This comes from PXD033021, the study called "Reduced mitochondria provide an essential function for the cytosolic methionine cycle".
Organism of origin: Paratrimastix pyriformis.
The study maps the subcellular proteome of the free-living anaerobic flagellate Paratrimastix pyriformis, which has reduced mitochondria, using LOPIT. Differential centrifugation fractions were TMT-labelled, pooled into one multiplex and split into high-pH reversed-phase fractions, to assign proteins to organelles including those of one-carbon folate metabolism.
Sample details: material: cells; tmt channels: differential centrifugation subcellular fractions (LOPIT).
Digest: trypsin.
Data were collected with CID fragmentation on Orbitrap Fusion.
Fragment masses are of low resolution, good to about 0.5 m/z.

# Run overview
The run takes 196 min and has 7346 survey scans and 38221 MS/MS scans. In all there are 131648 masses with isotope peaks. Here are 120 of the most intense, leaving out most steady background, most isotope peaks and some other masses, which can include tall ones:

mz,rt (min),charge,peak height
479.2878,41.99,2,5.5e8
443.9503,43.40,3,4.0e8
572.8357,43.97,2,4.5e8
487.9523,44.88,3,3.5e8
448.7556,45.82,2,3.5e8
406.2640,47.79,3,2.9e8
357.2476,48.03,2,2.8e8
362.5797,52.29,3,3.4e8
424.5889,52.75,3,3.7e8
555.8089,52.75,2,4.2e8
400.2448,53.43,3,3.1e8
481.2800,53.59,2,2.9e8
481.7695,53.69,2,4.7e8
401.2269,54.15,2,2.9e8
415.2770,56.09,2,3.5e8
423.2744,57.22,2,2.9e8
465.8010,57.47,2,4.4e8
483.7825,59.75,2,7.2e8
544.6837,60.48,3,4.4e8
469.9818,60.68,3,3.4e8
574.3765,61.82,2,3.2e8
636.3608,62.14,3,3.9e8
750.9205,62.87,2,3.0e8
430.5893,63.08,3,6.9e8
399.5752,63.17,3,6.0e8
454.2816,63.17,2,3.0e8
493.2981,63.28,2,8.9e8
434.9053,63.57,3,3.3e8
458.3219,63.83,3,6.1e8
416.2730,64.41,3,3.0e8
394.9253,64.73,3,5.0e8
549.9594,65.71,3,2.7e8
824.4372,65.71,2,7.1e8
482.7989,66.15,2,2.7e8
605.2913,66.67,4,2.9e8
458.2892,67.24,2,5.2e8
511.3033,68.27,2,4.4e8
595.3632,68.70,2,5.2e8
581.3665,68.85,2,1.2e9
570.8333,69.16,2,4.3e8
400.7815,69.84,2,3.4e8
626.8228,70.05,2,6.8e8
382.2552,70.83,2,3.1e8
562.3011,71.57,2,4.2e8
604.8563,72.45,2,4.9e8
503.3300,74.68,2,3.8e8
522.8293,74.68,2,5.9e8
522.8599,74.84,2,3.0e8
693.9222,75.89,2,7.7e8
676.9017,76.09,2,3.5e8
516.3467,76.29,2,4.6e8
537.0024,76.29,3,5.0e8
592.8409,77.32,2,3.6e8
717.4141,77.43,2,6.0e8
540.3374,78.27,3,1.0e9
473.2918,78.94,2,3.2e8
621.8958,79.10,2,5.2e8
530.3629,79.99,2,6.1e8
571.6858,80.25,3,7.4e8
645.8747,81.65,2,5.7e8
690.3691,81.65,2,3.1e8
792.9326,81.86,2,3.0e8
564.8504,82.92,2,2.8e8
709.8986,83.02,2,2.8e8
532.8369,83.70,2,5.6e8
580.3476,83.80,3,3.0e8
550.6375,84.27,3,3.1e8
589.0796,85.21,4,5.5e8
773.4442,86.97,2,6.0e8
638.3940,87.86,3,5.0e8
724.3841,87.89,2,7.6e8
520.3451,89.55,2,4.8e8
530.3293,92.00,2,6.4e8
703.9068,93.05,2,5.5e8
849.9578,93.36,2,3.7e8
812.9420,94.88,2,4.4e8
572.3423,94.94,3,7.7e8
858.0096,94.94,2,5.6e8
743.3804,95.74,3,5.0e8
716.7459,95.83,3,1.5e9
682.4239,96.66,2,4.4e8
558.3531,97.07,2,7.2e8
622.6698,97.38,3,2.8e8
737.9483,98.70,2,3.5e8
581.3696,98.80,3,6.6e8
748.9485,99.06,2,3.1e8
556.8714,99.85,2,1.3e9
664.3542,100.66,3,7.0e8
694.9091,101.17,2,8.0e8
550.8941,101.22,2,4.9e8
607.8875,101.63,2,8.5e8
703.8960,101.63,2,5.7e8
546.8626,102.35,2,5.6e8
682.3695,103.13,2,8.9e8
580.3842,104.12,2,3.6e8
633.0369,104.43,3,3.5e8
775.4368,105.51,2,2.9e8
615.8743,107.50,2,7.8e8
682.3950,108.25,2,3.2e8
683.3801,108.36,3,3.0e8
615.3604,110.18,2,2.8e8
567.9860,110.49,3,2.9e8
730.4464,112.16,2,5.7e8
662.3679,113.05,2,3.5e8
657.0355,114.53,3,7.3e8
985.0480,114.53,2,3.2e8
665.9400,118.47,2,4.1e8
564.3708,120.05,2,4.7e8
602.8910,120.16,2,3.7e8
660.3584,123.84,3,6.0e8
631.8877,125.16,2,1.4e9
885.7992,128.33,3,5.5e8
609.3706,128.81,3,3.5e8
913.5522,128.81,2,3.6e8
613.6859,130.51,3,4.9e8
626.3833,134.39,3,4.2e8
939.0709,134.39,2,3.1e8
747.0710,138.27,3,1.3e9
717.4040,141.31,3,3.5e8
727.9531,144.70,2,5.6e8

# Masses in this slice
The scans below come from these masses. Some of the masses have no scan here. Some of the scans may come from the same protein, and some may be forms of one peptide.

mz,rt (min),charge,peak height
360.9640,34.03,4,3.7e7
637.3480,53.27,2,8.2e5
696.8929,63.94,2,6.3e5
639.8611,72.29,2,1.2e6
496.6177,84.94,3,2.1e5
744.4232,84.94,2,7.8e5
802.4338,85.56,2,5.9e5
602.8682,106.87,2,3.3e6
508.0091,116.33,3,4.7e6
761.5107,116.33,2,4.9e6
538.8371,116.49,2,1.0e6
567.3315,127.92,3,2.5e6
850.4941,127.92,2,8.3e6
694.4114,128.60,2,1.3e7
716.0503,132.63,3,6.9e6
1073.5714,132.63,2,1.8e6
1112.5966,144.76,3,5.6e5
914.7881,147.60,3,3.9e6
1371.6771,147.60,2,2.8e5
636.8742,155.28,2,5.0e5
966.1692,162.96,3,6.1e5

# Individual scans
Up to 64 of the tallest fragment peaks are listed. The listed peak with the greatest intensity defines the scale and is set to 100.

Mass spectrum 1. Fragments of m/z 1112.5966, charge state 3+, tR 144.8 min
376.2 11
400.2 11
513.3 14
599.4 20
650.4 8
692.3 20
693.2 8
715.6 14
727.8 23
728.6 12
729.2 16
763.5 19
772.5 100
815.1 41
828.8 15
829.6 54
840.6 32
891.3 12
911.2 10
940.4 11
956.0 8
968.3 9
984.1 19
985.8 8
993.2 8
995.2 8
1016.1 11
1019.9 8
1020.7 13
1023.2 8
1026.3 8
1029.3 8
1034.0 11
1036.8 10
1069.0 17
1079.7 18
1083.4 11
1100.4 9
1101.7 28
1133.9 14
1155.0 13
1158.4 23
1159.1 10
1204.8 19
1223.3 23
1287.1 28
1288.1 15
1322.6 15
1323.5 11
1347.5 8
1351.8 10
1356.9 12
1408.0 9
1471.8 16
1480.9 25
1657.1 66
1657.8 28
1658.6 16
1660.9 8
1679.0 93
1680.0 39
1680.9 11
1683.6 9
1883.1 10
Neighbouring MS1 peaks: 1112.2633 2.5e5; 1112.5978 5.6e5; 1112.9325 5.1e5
Fragment ions: y1 at 376.2, y5 at 763.5, y7 at 1020.7, y8 at 1133.9, y9 at 1204.8, y10 at 1351.8, y13 at 1679.0, b2 at 400.2, b4 at 650.4, b9²⁺ at 599.4, b11²⁺ at 715.6, b13²⁺ at 772.5, b14 at 1657.1, b16 at 1883.1, b19²⁺ at 1101.7, b20²⁺ at 1158.4, b22²⁺ at 1287.1, b23²⁺ at 1322.6, y17-H2O²⁺ at 995.2, b24-H2O²⁺ at 1356.9, y13 M+1 at 1680.0
Top hit: (tmt)-GLIHYGLVDMTGGIPETFALEQASTQK(tmt) via the M+1 peak
Assignment confidence: high, 99%
From: Calpain-type cysteine protease ADL1 (PAPYR_1190, A0ABQ8USC0)

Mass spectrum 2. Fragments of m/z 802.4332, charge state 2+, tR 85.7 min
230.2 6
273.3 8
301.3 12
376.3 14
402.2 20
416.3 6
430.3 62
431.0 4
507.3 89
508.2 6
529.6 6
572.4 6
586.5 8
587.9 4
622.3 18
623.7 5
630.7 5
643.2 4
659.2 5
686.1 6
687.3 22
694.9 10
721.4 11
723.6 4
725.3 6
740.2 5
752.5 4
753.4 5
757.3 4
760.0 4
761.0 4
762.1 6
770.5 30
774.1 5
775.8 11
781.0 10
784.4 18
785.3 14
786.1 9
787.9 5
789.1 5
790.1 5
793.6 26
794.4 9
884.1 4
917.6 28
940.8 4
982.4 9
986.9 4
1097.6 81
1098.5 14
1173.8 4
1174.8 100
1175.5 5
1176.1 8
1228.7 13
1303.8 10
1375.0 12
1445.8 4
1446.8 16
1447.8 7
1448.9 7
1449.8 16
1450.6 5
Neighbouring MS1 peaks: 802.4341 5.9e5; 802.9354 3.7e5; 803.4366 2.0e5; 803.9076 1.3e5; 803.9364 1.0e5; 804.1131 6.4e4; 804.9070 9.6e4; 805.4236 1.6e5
Fragment ions: y1 at 376.3, y2 at 507.3, y3 at 622.3, y4 at 721.4, y6 at 917.6, y8 at 1174.8, y8²⁺ at 587.9, y9 at 1303.8, b1 at 301.3, b2 at 430.3, b4 at 687.3, b5 at 784.4, b7 at 982.4, b8 at 1097.6, b9 at 1228.7, a1 at 273.3, a2 at 402.2, precursor-H2O²⁺ at 793.6, y2 M+1 at 508.2, b8 M+1 at 1098.5
Top hit: (tmt)-AEPC(cam)PVVDMK(tmt)
Assignment confidence: high, 99%
From: SAC3/GANP family (PAPYR_1080, A0ABQ8UV67)

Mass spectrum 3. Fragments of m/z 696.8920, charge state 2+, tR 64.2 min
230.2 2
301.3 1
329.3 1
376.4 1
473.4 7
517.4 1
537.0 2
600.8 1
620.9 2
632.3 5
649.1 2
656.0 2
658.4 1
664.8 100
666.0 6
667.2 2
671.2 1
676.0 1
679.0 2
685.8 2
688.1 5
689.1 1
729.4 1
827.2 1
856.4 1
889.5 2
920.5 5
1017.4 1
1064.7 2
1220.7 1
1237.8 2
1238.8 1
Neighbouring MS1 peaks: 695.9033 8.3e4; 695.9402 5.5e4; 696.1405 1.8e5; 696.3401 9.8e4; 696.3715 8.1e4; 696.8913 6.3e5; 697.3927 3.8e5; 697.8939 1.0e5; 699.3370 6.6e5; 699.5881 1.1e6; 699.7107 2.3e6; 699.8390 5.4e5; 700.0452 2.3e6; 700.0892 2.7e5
Fragment ions: y1 at 376.4, y2 at 473.4, b7 at 920.5, precursor-H2O²⁺ at 688.1
Top hit: (tmt)-VGMM(ox)AANPK(tmt)
Assignment confidence: fairly high, 90%
Close rivals: (tmt)-VGM(ox)MAANPK(tmt) [very low, 5%]
Localization is not certain.
From: 6-deoxyerythronolide-B synthase EryA1 (PAPYR_2110, A0ABQ8UUU9)

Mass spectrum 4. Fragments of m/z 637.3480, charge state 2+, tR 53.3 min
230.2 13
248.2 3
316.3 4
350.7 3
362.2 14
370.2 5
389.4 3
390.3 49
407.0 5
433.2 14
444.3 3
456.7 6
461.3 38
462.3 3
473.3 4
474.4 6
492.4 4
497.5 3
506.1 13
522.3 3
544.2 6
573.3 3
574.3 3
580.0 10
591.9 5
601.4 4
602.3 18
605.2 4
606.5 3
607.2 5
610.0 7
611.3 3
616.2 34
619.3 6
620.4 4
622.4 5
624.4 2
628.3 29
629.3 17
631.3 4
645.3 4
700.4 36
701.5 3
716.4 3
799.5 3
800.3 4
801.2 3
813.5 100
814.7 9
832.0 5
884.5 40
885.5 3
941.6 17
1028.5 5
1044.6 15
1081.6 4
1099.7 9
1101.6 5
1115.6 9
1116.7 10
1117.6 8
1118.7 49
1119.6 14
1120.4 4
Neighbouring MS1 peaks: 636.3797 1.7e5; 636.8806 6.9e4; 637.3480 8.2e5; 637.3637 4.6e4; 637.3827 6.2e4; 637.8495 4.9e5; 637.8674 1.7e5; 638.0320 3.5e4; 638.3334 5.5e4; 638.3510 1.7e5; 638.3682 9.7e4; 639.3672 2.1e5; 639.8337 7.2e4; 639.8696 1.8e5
Fragment ions: y5 at 574.3, y6 at 645.3, y7 at 716.4, y8 at 813.5, y9 at 884.5, b1 at 390.3, b5 at 700.4, b7 at 941.6, b8 at 1028.5, b9 at 1099.7, y3-NH3 at 316.3, b4-H2O at 611.3, b9-H2O at 1081.6, a1 at 362.2, a2 at 433.2, a4 at 601.4, y4 or b2 at 461.3, b5 M+1 at 701.5, y9 M+1 at 885.5
Top hit: (tmt)-C(cam)APAALQSAR
Assignment confidence: high, 99%
From: 6-deoxyerythronolide-B synthase EryA1 (PAPYR_2110, A0ABQ8UUU9)

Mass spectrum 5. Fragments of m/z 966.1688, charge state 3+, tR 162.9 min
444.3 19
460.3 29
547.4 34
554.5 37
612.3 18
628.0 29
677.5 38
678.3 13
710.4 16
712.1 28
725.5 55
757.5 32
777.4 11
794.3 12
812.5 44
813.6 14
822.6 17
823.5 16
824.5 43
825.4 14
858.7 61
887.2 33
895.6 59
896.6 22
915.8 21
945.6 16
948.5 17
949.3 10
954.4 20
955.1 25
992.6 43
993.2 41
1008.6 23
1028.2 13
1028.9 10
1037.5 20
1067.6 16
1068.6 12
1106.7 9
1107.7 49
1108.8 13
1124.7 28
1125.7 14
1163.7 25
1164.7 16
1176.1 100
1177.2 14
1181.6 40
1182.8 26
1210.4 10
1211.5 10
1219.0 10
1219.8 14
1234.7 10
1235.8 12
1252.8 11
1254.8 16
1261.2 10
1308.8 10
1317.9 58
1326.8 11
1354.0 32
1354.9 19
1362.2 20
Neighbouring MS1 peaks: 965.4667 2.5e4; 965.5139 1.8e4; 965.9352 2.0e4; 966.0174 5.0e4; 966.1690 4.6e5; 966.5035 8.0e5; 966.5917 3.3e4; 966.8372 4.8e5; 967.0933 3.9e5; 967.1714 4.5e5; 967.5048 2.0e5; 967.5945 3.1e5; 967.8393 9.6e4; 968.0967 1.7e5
Fragment ions: y4 at 460.3, y5 at 547.4, y6 at 710.4, y7 at 824.5, y8 at 895.6, y10 at 1067.6, y11 at 1124.7, y12 at 1181.6, y13 at 1252.8, b2 at 444.3, b4 at 612.3, b5 at 725.5, b6 at 812.5, b8 at 1008.6, b9 at 1107.7, b10 at 1254.8, b11 at 1354.0, b14²⁺ at 858.7, b15²⁺ at 887.2, b16²⁺ at 915.8, y9-H2O at 948.5, b18-H2O²⁺ at 992.6, b19-H2O²⁺ at 1028.2, b6 M+1 at 813.6, y7 M+1 at 825.4, y8 M+1 at 896.6, y9-H2O M+1 at 949.3, y10 M+1 at 1068.6, b9 M+1 at 1108.8, y11 M+1 at 1125.7, y12 M+1 at 1182.8, b11 M+1 at 1354.9
Top hit: (tmt)-DVPALSPVVFVC(cam)MAGGTAANYSTLAR
Assignment confidence: high, 99%
From: 6-deoxyerythronolide-B synthase EryA1 (PAPYR_2110, A0ABQ8UUU9)

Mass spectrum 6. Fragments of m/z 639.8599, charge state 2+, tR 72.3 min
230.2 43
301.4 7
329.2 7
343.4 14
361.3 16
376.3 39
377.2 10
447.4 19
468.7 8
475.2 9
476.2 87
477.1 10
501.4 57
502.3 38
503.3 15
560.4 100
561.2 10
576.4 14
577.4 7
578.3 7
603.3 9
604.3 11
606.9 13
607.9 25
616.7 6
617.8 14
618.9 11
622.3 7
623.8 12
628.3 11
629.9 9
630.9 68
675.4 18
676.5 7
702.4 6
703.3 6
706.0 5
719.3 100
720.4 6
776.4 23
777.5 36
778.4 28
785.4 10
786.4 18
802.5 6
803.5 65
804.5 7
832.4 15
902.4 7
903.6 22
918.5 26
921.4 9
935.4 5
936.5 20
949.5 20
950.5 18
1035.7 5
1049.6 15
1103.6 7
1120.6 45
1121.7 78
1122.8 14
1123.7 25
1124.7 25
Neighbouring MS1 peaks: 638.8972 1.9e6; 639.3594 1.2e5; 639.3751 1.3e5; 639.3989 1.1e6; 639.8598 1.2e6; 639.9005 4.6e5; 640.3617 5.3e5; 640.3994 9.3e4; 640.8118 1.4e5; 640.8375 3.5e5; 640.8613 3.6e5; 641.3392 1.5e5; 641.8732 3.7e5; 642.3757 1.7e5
Fragment ions: y1 at 376.3, y2 at 447.4, y3 at 560.4, y4 at 675.4, y5 at 803.5, y6 at 918.5, b1 at 361.3, b2 at 476.2, b3 at 604.3, b4 at 719.3, b5 at 832.4, b6 at 903.6, y4-H2O²⁺ at 329.2, y5-NH3 at 786.4, b4-NH3 at 702.4, a3 at 576.4, precursor-H2O²⁺ at 630.9, y1 M+1 at 377.2, b2 M+1 at 477.1, y3 M+1 at 561.2, y4 M+1 at 676.5, b4 M+1 at 720.4
Top hit: (tmt)-MDQDLAK(tmt)
Assignment confidence: high, 99%
From: Calpain-type cysteine protease ADL1 (PAPYR_1190, A0ABQ8USC0)

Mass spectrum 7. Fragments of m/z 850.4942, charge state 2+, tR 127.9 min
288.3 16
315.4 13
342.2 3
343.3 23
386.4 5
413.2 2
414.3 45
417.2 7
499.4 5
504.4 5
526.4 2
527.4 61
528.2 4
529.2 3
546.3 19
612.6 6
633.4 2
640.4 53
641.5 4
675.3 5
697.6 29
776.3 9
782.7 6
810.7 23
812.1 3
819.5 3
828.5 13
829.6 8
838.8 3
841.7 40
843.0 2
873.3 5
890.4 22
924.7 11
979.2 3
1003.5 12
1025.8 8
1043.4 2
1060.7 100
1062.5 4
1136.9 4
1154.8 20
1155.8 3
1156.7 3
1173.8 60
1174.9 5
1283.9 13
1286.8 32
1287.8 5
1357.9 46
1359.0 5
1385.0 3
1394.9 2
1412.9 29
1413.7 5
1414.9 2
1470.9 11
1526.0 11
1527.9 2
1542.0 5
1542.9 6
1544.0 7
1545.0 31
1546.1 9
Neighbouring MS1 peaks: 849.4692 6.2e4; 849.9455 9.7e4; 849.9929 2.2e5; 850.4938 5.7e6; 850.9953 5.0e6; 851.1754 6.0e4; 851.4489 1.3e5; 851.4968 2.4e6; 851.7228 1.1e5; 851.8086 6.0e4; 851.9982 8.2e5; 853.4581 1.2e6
Fragment ions: y2 at 288.3, y3 at 417.2, y4 at 546.3, y5 at 675.3, y6 at 776.3, y7 at 890.4, y8 at 1003.5, y9 at 1060.7, y10 at 1173.8, y11 at 1286.8, y12 at 1357.9, b1 at 343.3, b2 at 414.3, b3 at 527.4, b4 at 640.4, b5 at 697.6, b6 at 810.7, b7 at 924.7, b8 at 1025.8, b9 at 1154.8, b10 at 1283.9, b11 at 1412.9, b12 at 1526.0, y10-NH3 at 1156.7, b9-H2O at 1136.9, b11-H2O at 1394.9, a1 at 315.4, a2 at 386.4, a3 at 499.4, a4 at 612.6, a6 at 782.7, a11 at 1385.0, precursor-H2O²⁺ at 841.7, b3 M+1 at 528.2, b4 M+1 at 641.5, y10 M+1 at 1174.9, y11 M+1 at 1287.8, y12 M+1 at 1359.0
Top hit: (tmt)-LALLGINTEEEIR
Assignment confidence: high, 99%
From: 6-deoxyerythronolide-B synthase EryA1 (PAPYR_2110, A0ABQ8UUU9)

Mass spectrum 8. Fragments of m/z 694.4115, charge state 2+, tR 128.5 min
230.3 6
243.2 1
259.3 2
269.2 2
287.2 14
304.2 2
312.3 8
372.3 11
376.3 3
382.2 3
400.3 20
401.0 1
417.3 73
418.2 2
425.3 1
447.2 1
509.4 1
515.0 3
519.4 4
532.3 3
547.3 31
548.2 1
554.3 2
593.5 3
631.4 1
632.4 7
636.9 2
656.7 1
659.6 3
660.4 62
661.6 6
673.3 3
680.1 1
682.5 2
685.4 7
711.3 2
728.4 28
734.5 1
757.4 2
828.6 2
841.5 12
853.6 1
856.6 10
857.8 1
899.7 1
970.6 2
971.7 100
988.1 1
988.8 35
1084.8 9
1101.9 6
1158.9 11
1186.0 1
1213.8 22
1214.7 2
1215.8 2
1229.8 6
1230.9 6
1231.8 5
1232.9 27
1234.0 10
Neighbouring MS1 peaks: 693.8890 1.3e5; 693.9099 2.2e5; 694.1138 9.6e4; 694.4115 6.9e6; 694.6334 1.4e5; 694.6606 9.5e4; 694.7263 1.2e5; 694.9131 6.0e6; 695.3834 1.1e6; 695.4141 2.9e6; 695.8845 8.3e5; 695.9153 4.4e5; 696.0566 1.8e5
Fragment ions: y2 at 304.2, y3 at 417.3, y4 at 532.3, y6 at 728.4, y7 at 841.5, y8 at 988.8, b1 at 287.2, b2 at 400.3, b3 at 547.3, b4 at 660.4, b5 at 757.4, b6 at 856.6, b7 at 971.7, b8 at 1084.8, b9 at 1213.8, b2-H2O at 382.2, a1 at 259.3, a2 at 372.3, a3 at 519.4, a4 at 632.4, precursor-H2O²⁺ at 685.4, y3 M+1 at 418.2, b3 M+1 at 548.2, b6 M+1 at 857.8, b9 M+1 at 1214.7
Top hit: (tmt)-GIFLPVDIER
Assignment confidence: high, 99%
From: 6-deoxyerythronolide-B synthase EryA1 (PAPYR_2110, A0ABQ8UUU9)

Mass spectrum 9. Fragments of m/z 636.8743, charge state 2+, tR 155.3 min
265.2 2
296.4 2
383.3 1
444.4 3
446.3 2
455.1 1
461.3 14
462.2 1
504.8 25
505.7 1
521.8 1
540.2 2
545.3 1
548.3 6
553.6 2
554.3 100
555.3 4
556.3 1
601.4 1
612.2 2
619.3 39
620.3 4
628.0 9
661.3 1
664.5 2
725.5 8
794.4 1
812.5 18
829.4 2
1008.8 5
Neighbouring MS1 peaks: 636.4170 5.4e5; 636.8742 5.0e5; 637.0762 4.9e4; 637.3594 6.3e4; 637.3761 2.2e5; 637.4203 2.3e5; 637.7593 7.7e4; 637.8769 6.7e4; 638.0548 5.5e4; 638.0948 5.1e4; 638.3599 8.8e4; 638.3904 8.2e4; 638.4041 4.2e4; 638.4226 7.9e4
Against scan 5, the neutral mass is about 1623.75 Da lighter. The peaks in common include scan 5's b2, b4, b5, b6 and b8.
Fragment ions: y2 at 265.2, y4 at 461.3, y5 at 548.3, y8 at 829.4, b2 at 444.4, b4 at 612.2, b5 at 725.5, b6 at 812.5, b8 at 1008.8, precursor-H2O²⁺ at 628.0, y4 M+1 at 462.2
Top hit: (tmt)-DVPALSPVVF
Assignment confidence: high, 99%
From: 6-deoxyerythronolide-B synthase EryA1 (PAPYR_2110, A0ABQ8UUU9)

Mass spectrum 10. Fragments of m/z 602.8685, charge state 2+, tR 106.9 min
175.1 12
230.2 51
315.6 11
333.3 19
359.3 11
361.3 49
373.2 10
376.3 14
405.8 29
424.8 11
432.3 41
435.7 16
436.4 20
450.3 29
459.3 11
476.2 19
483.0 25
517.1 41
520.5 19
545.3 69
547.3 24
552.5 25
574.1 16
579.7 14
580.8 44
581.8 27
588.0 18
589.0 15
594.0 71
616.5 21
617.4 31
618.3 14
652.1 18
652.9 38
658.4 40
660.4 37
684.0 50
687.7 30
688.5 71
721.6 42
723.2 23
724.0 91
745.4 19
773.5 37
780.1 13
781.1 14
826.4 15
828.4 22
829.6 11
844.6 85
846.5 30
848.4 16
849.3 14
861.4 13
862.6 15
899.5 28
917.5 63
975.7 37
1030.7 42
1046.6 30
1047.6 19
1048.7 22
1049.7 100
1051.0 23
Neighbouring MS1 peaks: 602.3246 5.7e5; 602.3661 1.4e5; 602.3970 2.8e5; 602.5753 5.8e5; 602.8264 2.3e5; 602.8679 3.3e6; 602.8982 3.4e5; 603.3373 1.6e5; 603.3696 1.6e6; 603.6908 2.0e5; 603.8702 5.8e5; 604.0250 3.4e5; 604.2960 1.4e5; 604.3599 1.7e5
Fragment ions: y1 at 175.1, y3 at 359.3, y5 at 547.3, y6 at 660.4, y7 at 773.5, y8 at 844.6, b1 at 361.3, b2 at 432.3, b3 at 545.3, b4 at 658.4, b5 at 745.4, b6 at 846.5, b7 at 917.5, b8 at 1030.7, b6-H2O at 828.4, b7-H2O at 899.5, a1 at 333.3, precursor-H2O²⁺ at 594.0, b6-H2O M+1 at 829.6
Top hit: (tmt)-MALISTALR
Assignment confidence: high, 99%
From: 6-deoxyerythronolide-B synthase EryA1 (PAPYR_2110, A0ABQ8UUU9)

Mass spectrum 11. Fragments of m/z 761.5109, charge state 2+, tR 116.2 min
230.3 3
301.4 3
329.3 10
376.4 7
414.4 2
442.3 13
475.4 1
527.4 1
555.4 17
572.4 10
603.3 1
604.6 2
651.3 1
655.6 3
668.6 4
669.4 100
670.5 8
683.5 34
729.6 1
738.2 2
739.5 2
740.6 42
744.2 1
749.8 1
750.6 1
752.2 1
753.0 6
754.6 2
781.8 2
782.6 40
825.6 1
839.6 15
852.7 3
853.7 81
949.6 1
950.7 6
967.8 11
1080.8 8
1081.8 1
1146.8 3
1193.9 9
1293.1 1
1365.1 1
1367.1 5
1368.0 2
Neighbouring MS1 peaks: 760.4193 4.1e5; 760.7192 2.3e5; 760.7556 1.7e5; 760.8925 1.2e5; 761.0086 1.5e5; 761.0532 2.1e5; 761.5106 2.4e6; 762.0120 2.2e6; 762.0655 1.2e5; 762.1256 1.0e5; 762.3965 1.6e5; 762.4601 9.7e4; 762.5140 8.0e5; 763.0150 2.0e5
Fragment ions: y1 at 376.4, y2 at 475.4, y3 at 572.4, y4 at 669.4, y5 at 740.6, y6 at 839.6, y7 at 967.8, y8 at 1080.8, y9 at 1193.9, b1 at 329.3, b2 at 442.3, b4 at 683.5, b5 at 782.6, b6 at 853.7, b9 at 1146.8, a1 at 301.4, a2 at 414.4, a4 at 655.6, a5 at 754.6, b3 or y3-NH3 at 555.4, y4 M+1 at 670.5, y8 M+1 at 1081.8
Top hit: (tmt)-VLLQVAPPVK(tmt)
Assignment confidence: high, 99%
From: 6-deoxyerythronolide-B synthase EryA1 (PAPYR_2110, A0ABQ8UUU9)

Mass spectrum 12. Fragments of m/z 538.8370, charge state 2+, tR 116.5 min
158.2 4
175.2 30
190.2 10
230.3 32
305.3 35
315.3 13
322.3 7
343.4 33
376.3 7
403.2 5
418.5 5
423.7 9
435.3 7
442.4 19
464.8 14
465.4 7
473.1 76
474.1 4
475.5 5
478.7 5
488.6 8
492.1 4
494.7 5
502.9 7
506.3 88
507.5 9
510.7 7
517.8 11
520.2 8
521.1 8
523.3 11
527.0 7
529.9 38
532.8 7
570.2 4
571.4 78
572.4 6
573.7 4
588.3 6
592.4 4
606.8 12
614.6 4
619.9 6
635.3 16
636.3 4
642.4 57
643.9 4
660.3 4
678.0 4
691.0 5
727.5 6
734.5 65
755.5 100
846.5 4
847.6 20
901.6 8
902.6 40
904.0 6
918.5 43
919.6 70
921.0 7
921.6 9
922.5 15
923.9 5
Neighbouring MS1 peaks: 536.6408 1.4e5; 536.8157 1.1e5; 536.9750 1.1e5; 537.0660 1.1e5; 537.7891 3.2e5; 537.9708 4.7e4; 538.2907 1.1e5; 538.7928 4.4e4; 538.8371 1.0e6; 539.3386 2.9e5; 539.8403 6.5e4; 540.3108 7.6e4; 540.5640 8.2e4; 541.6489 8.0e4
Fragment ions: y1 at 175.2, y2 at 322.3, y3 at 435.3, y4 at 506.3, y5 at 635.3, y6 at 734.5, b1 at 343.4, b2 at 442.4, b3 at 571.4, b4 at 642.4, b5 at 755.5, b6 at 902.6, y1-NH3 at 158.2, a1 at 315.3, a5 at 727.5, precursor-H2O²⁺ at 529.9, y4 M+1 at 507.5, b3 M+1 at 572.4, y5 M+1 at 636.3
Top hit: (tmt)-LVEALFR
Assignment confidence: high, 99%
From: Calpain-type cysteine protease ADL1 (PAPYR_1190, A0ABQ8USC0)

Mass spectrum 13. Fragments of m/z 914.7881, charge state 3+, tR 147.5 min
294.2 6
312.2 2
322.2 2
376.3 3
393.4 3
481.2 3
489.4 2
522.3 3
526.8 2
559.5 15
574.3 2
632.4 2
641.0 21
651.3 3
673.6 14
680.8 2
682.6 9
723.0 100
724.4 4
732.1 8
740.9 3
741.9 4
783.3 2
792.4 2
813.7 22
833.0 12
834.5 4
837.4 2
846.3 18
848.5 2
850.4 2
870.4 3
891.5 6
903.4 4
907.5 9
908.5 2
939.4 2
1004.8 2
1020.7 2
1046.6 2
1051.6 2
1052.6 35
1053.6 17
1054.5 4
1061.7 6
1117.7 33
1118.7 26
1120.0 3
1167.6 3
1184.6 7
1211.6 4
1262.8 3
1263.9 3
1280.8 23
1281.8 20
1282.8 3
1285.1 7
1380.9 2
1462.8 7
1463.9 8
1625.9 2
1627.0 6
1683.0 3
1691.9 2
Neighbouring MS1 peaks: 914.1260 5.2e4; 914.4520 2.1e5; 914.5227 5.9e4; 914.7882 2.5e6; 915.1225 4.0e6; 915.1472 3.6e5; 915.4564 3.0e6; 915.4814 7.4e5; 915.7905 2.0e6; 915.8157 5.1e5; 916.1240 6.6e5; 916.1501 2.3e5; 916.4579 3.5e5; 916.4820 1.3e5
Fragment ions: y2 at 322.2, y3 at 393.4, y4 at 522.3, y5 at 651.3, y8 at 907.5, y9 at 1020.7, y10 at 1117.7, y10²⁺ at 559.5, y11 at 1280.8, y11²⁺ at 641.0, y13²⁺ at 740.9, y15²⁺ at 846.3, b5 at 939.4, b6 at 1052.6, b9²⁺ at 682.6, b10 at 1462.8, b11 at 1625.9, b11²⁺ at 813.7, b16²⁺ at 1046.6, y3-NH3 at 376.3, b10-H2O²⁺ at 723.0, b10²⁺ or y13-H2O²⁺ at 732.1, y8 M+1 at 908.5, b6 M+1 at 1053.6, y10 M+1 at 1118.7, y11 M+1 at 1281.8
Top hit: (tmt)-C(cam)PYEC(cam)IPLTVYPIGQAEEAFR
Assignment confidence: high, 99%
From: 6-deoxyerythronolide-B synthase EryA1 (PAPYR_2110, A0ABQ8UUU9)

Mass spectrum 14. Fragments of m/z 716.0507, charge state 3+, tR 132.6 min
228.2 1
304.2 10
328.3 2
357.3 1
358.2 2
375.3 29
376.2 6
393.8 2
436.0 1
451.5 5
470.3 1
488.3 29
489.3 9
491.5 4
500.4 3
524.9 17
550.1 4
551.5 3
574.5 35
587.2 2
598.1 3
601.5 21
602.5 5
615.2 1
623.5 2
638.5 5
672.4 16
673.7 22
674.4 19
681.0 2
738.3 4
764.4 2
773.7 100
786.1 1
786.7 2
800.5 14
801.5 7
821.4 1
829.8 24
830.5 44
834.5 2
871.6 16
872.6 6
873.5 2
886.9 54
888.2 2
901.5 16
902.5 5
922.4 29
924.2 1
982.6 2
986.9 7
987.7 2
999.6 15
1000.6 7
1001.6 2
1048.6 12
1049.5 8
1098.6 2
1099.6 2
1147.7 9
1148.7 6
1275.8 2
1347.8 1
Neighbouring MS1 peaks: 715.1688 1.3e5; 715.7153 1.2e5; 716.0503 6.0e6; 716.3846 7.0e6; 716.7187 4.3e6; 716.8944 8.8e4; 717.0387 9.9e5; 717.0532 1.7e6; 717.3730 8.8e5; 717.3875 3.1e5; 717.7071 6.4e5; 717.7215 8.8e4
Fragment ions: y2 at 304.2, y3 at 375.3, y4 at 488.3, y5 at 601.5, y6 at 672.4, y7 at 800.5, y8 at 871.6, y9 at 999.6, y9²⁺ at 500.4, y10 at 1098.6, y10²⁺ at 550.1, y11²⁺ at 623.5, b5²⁺ at 393.8, b6 at 901.5, b7 at 1048.6, b7²⁺ at 524.9, b8 at 1147.7, b8²⁺ at 574.5, b9 at 1275.8, b9²⁺ at 638.5, b10²⁺ at 673.7, b12²⁺ at 773.7, b13²⁺ at 829.8, b14²⁺ at 886.9, b15²⁺ at 922.4, y9-NH3 at 982.6, b12-H2O²⁺ at 764.4, y3 M+1 at 376.2, y4 M+1 at 489.3, y5 M+1 at 602.5, y7 M+1 at 801.5, y8 M+1 at 872.6, y9 M+1 at 1000.6, b7 M+1 at 1049.5, b8 M+1 at 1148.7
Top hit: (tmt)-LDEQADFVQAQALLAER
Assignment confidence: high, 99%
From: 6-deoxyerythronolide-B synthase EryA1 (PAPYR_2110, A0ABQ8UUU9)

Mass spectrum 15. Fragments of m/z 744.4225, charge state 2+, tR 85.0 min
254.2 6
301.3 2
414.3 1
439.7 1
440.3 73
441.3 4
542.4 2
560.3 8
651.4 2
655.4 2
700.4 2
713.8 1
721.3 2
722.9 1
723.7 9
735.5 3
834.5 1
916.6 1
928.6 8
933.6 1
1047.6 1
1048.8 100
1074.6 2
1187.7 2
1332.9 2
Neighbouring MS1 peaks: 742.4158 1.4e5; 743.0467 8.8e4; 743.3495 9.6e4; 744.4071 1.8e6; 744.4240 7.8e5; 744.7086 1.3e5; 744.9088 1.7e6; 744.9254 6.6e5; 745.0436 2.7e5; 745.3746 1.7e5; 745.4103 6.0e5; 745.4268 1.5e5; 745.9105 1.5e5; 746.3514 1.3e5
Fragment ions: y5 at 560.3, y11 at 1074.6, b1 at 301.3, b6 at 700.4, b8 at 928.6, precursor-H2O²⁺ at 735.5
Top hit: (tmt)-ALGTGALDVAQSR
Assignment confidence: fairly high, 90%
From: 6-deoxyerythronolide-B synthase EryA1 (PAPYR_2110, A0ABQ8UUU9)

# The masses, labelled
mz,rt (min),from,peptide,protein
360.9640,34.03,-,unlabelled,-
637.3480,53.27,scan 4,(tmt)-C(cam)APAALQSAR,6-deoxyerythronolide-B synthase EryA1 (A0ABQ8UUU9)
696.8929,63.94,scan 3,(tmt)-VGMM(ox)AANPK(tmt) (site uncertain),6-deoxyerythronolide-B synthase EryA1 (A0ABQ8UUU9)
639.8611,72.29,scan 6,(tmt)-MDQDLAK(tmt),Calpain-type cysteine protease ADL1 (A0ABQ8USC0)
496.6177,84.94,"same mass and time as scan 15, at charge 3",(tmt)-ALGTGALDVAQSR,6-deoxyerythronolide-B synthase EryA1 (A0ABQ8UUU9)
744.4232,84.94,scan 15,(tmt)-ALGTGALDVAQSR,6-deoxyerythronolide-B synthase EryA1 (A0ABQ8UUU9)
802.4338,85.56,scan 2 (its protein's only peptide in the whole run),(tmt)-AEPC(cam)PVVDMK(tmt),SAC3/GANP family (A0ABQ8UV67) (rests on one peptide)
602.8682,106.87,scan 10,(tmt)-MALISTALR,6-deoxyerythronolide-B synthase EryA1 (A0ABQ8UUU9)
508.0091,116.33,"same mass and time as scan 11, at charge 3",(tmt)-VLLQVAPPVK(tmt),6-deoxyerythronolide-B synthase EryA1 (A0ABQ8UUU9)
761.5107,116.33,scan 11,(tmt)-VLLQVAPPVK(tmt),6-deoxyerythronolide-B synthase EryA1 (A0ABQ8UUU9)
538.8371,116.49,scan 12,(tmt)-LVEALFR,Calpain-type cysteine protease ADL1 (A0ABQ8USC0)
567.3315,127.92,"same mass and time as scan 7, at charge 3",(tmt)-LALLGINTEEEIR,6-deoxyerythronolide-B synthase EryA1 (A0ABQ8UUU9)
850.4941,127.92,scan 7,(tmt)-LALLGINTEEEIR,6-deoxyerythronolide-B synthase EryA1 (A0ABQ8UUU9)
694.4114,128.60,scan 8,(tmt)-GIFLPVDIER,6-deoxyerythronolide-B synthase EryA1 (A0ABQ8UUU9)
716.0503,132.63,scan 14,(tmt)-LDEQADFVQAQALLAER,6-deoxyerythronolide-B synthase EryA1 (A0ABQ8UUU9)
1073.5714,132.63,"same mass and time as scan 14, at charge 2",(tmt)-LDEQADFVQAQALLAER,6-deoxyerythronolide-B synthase EryA1 (A0ABQ8UUU9)
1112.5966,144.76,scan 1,(tmt)-GLIHYGLVDMTGGIPETFALEQASTQK(tmt) via the M+1 peak,Calpain-type cysteine protease ADL1 (A0ABQ8USC0)
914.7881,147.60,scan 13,(tmt)-C(cam)PYEC(cam)IPLTVYPIGQAEEAFR,6-deoxyerythronolide-B synthase EryA1 (A0ABQ8UUU9)
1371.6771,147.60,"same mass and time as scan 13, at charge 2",(tmt)-C(cam)PYEC(cam)IPLTVYPIGQAEEAFR,6-deoxyerythronolide-B synthase EryA1 (A0ABQ8UUU9)
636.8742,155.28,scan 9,(tmt)-DVPALSPVVF,6-deoxyerythronolide-B synthase EryA1 (A0ABQ8UUU9)
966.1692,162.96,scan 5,(tmt)-DVPALSPVVFVC(cam)MAGGTAANYSTLAR,6-deoxyerythronolide-B synthase EryA1 (A0ABQ8UUU9)

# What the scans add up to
- Scans 1, 6 and 12: 3 peptides of Calpain-type cysteine protease ADL1 (PAPYR_1190, A0ABQ8USC0). These scans cover residues 1101-1107, 1585-1591 and 1662-1688 of its 1951 residues.
- Scans 3, 4, 5, 7, 8, 9, 10, 11, 13, 14 and 15: 11 peptides of 6-deoxyerythronolide-B synthase EryA1 (PAPYR_2110, A0ABQ8UUU9). These scans cover residues 3673-3682, 3774-3783, 3831-3847, 3858-3870, 4349-4369, 4439-4451, 4596-4604, 4707-4715, 4780-4789 and 4818-4843 of its 6229 residues.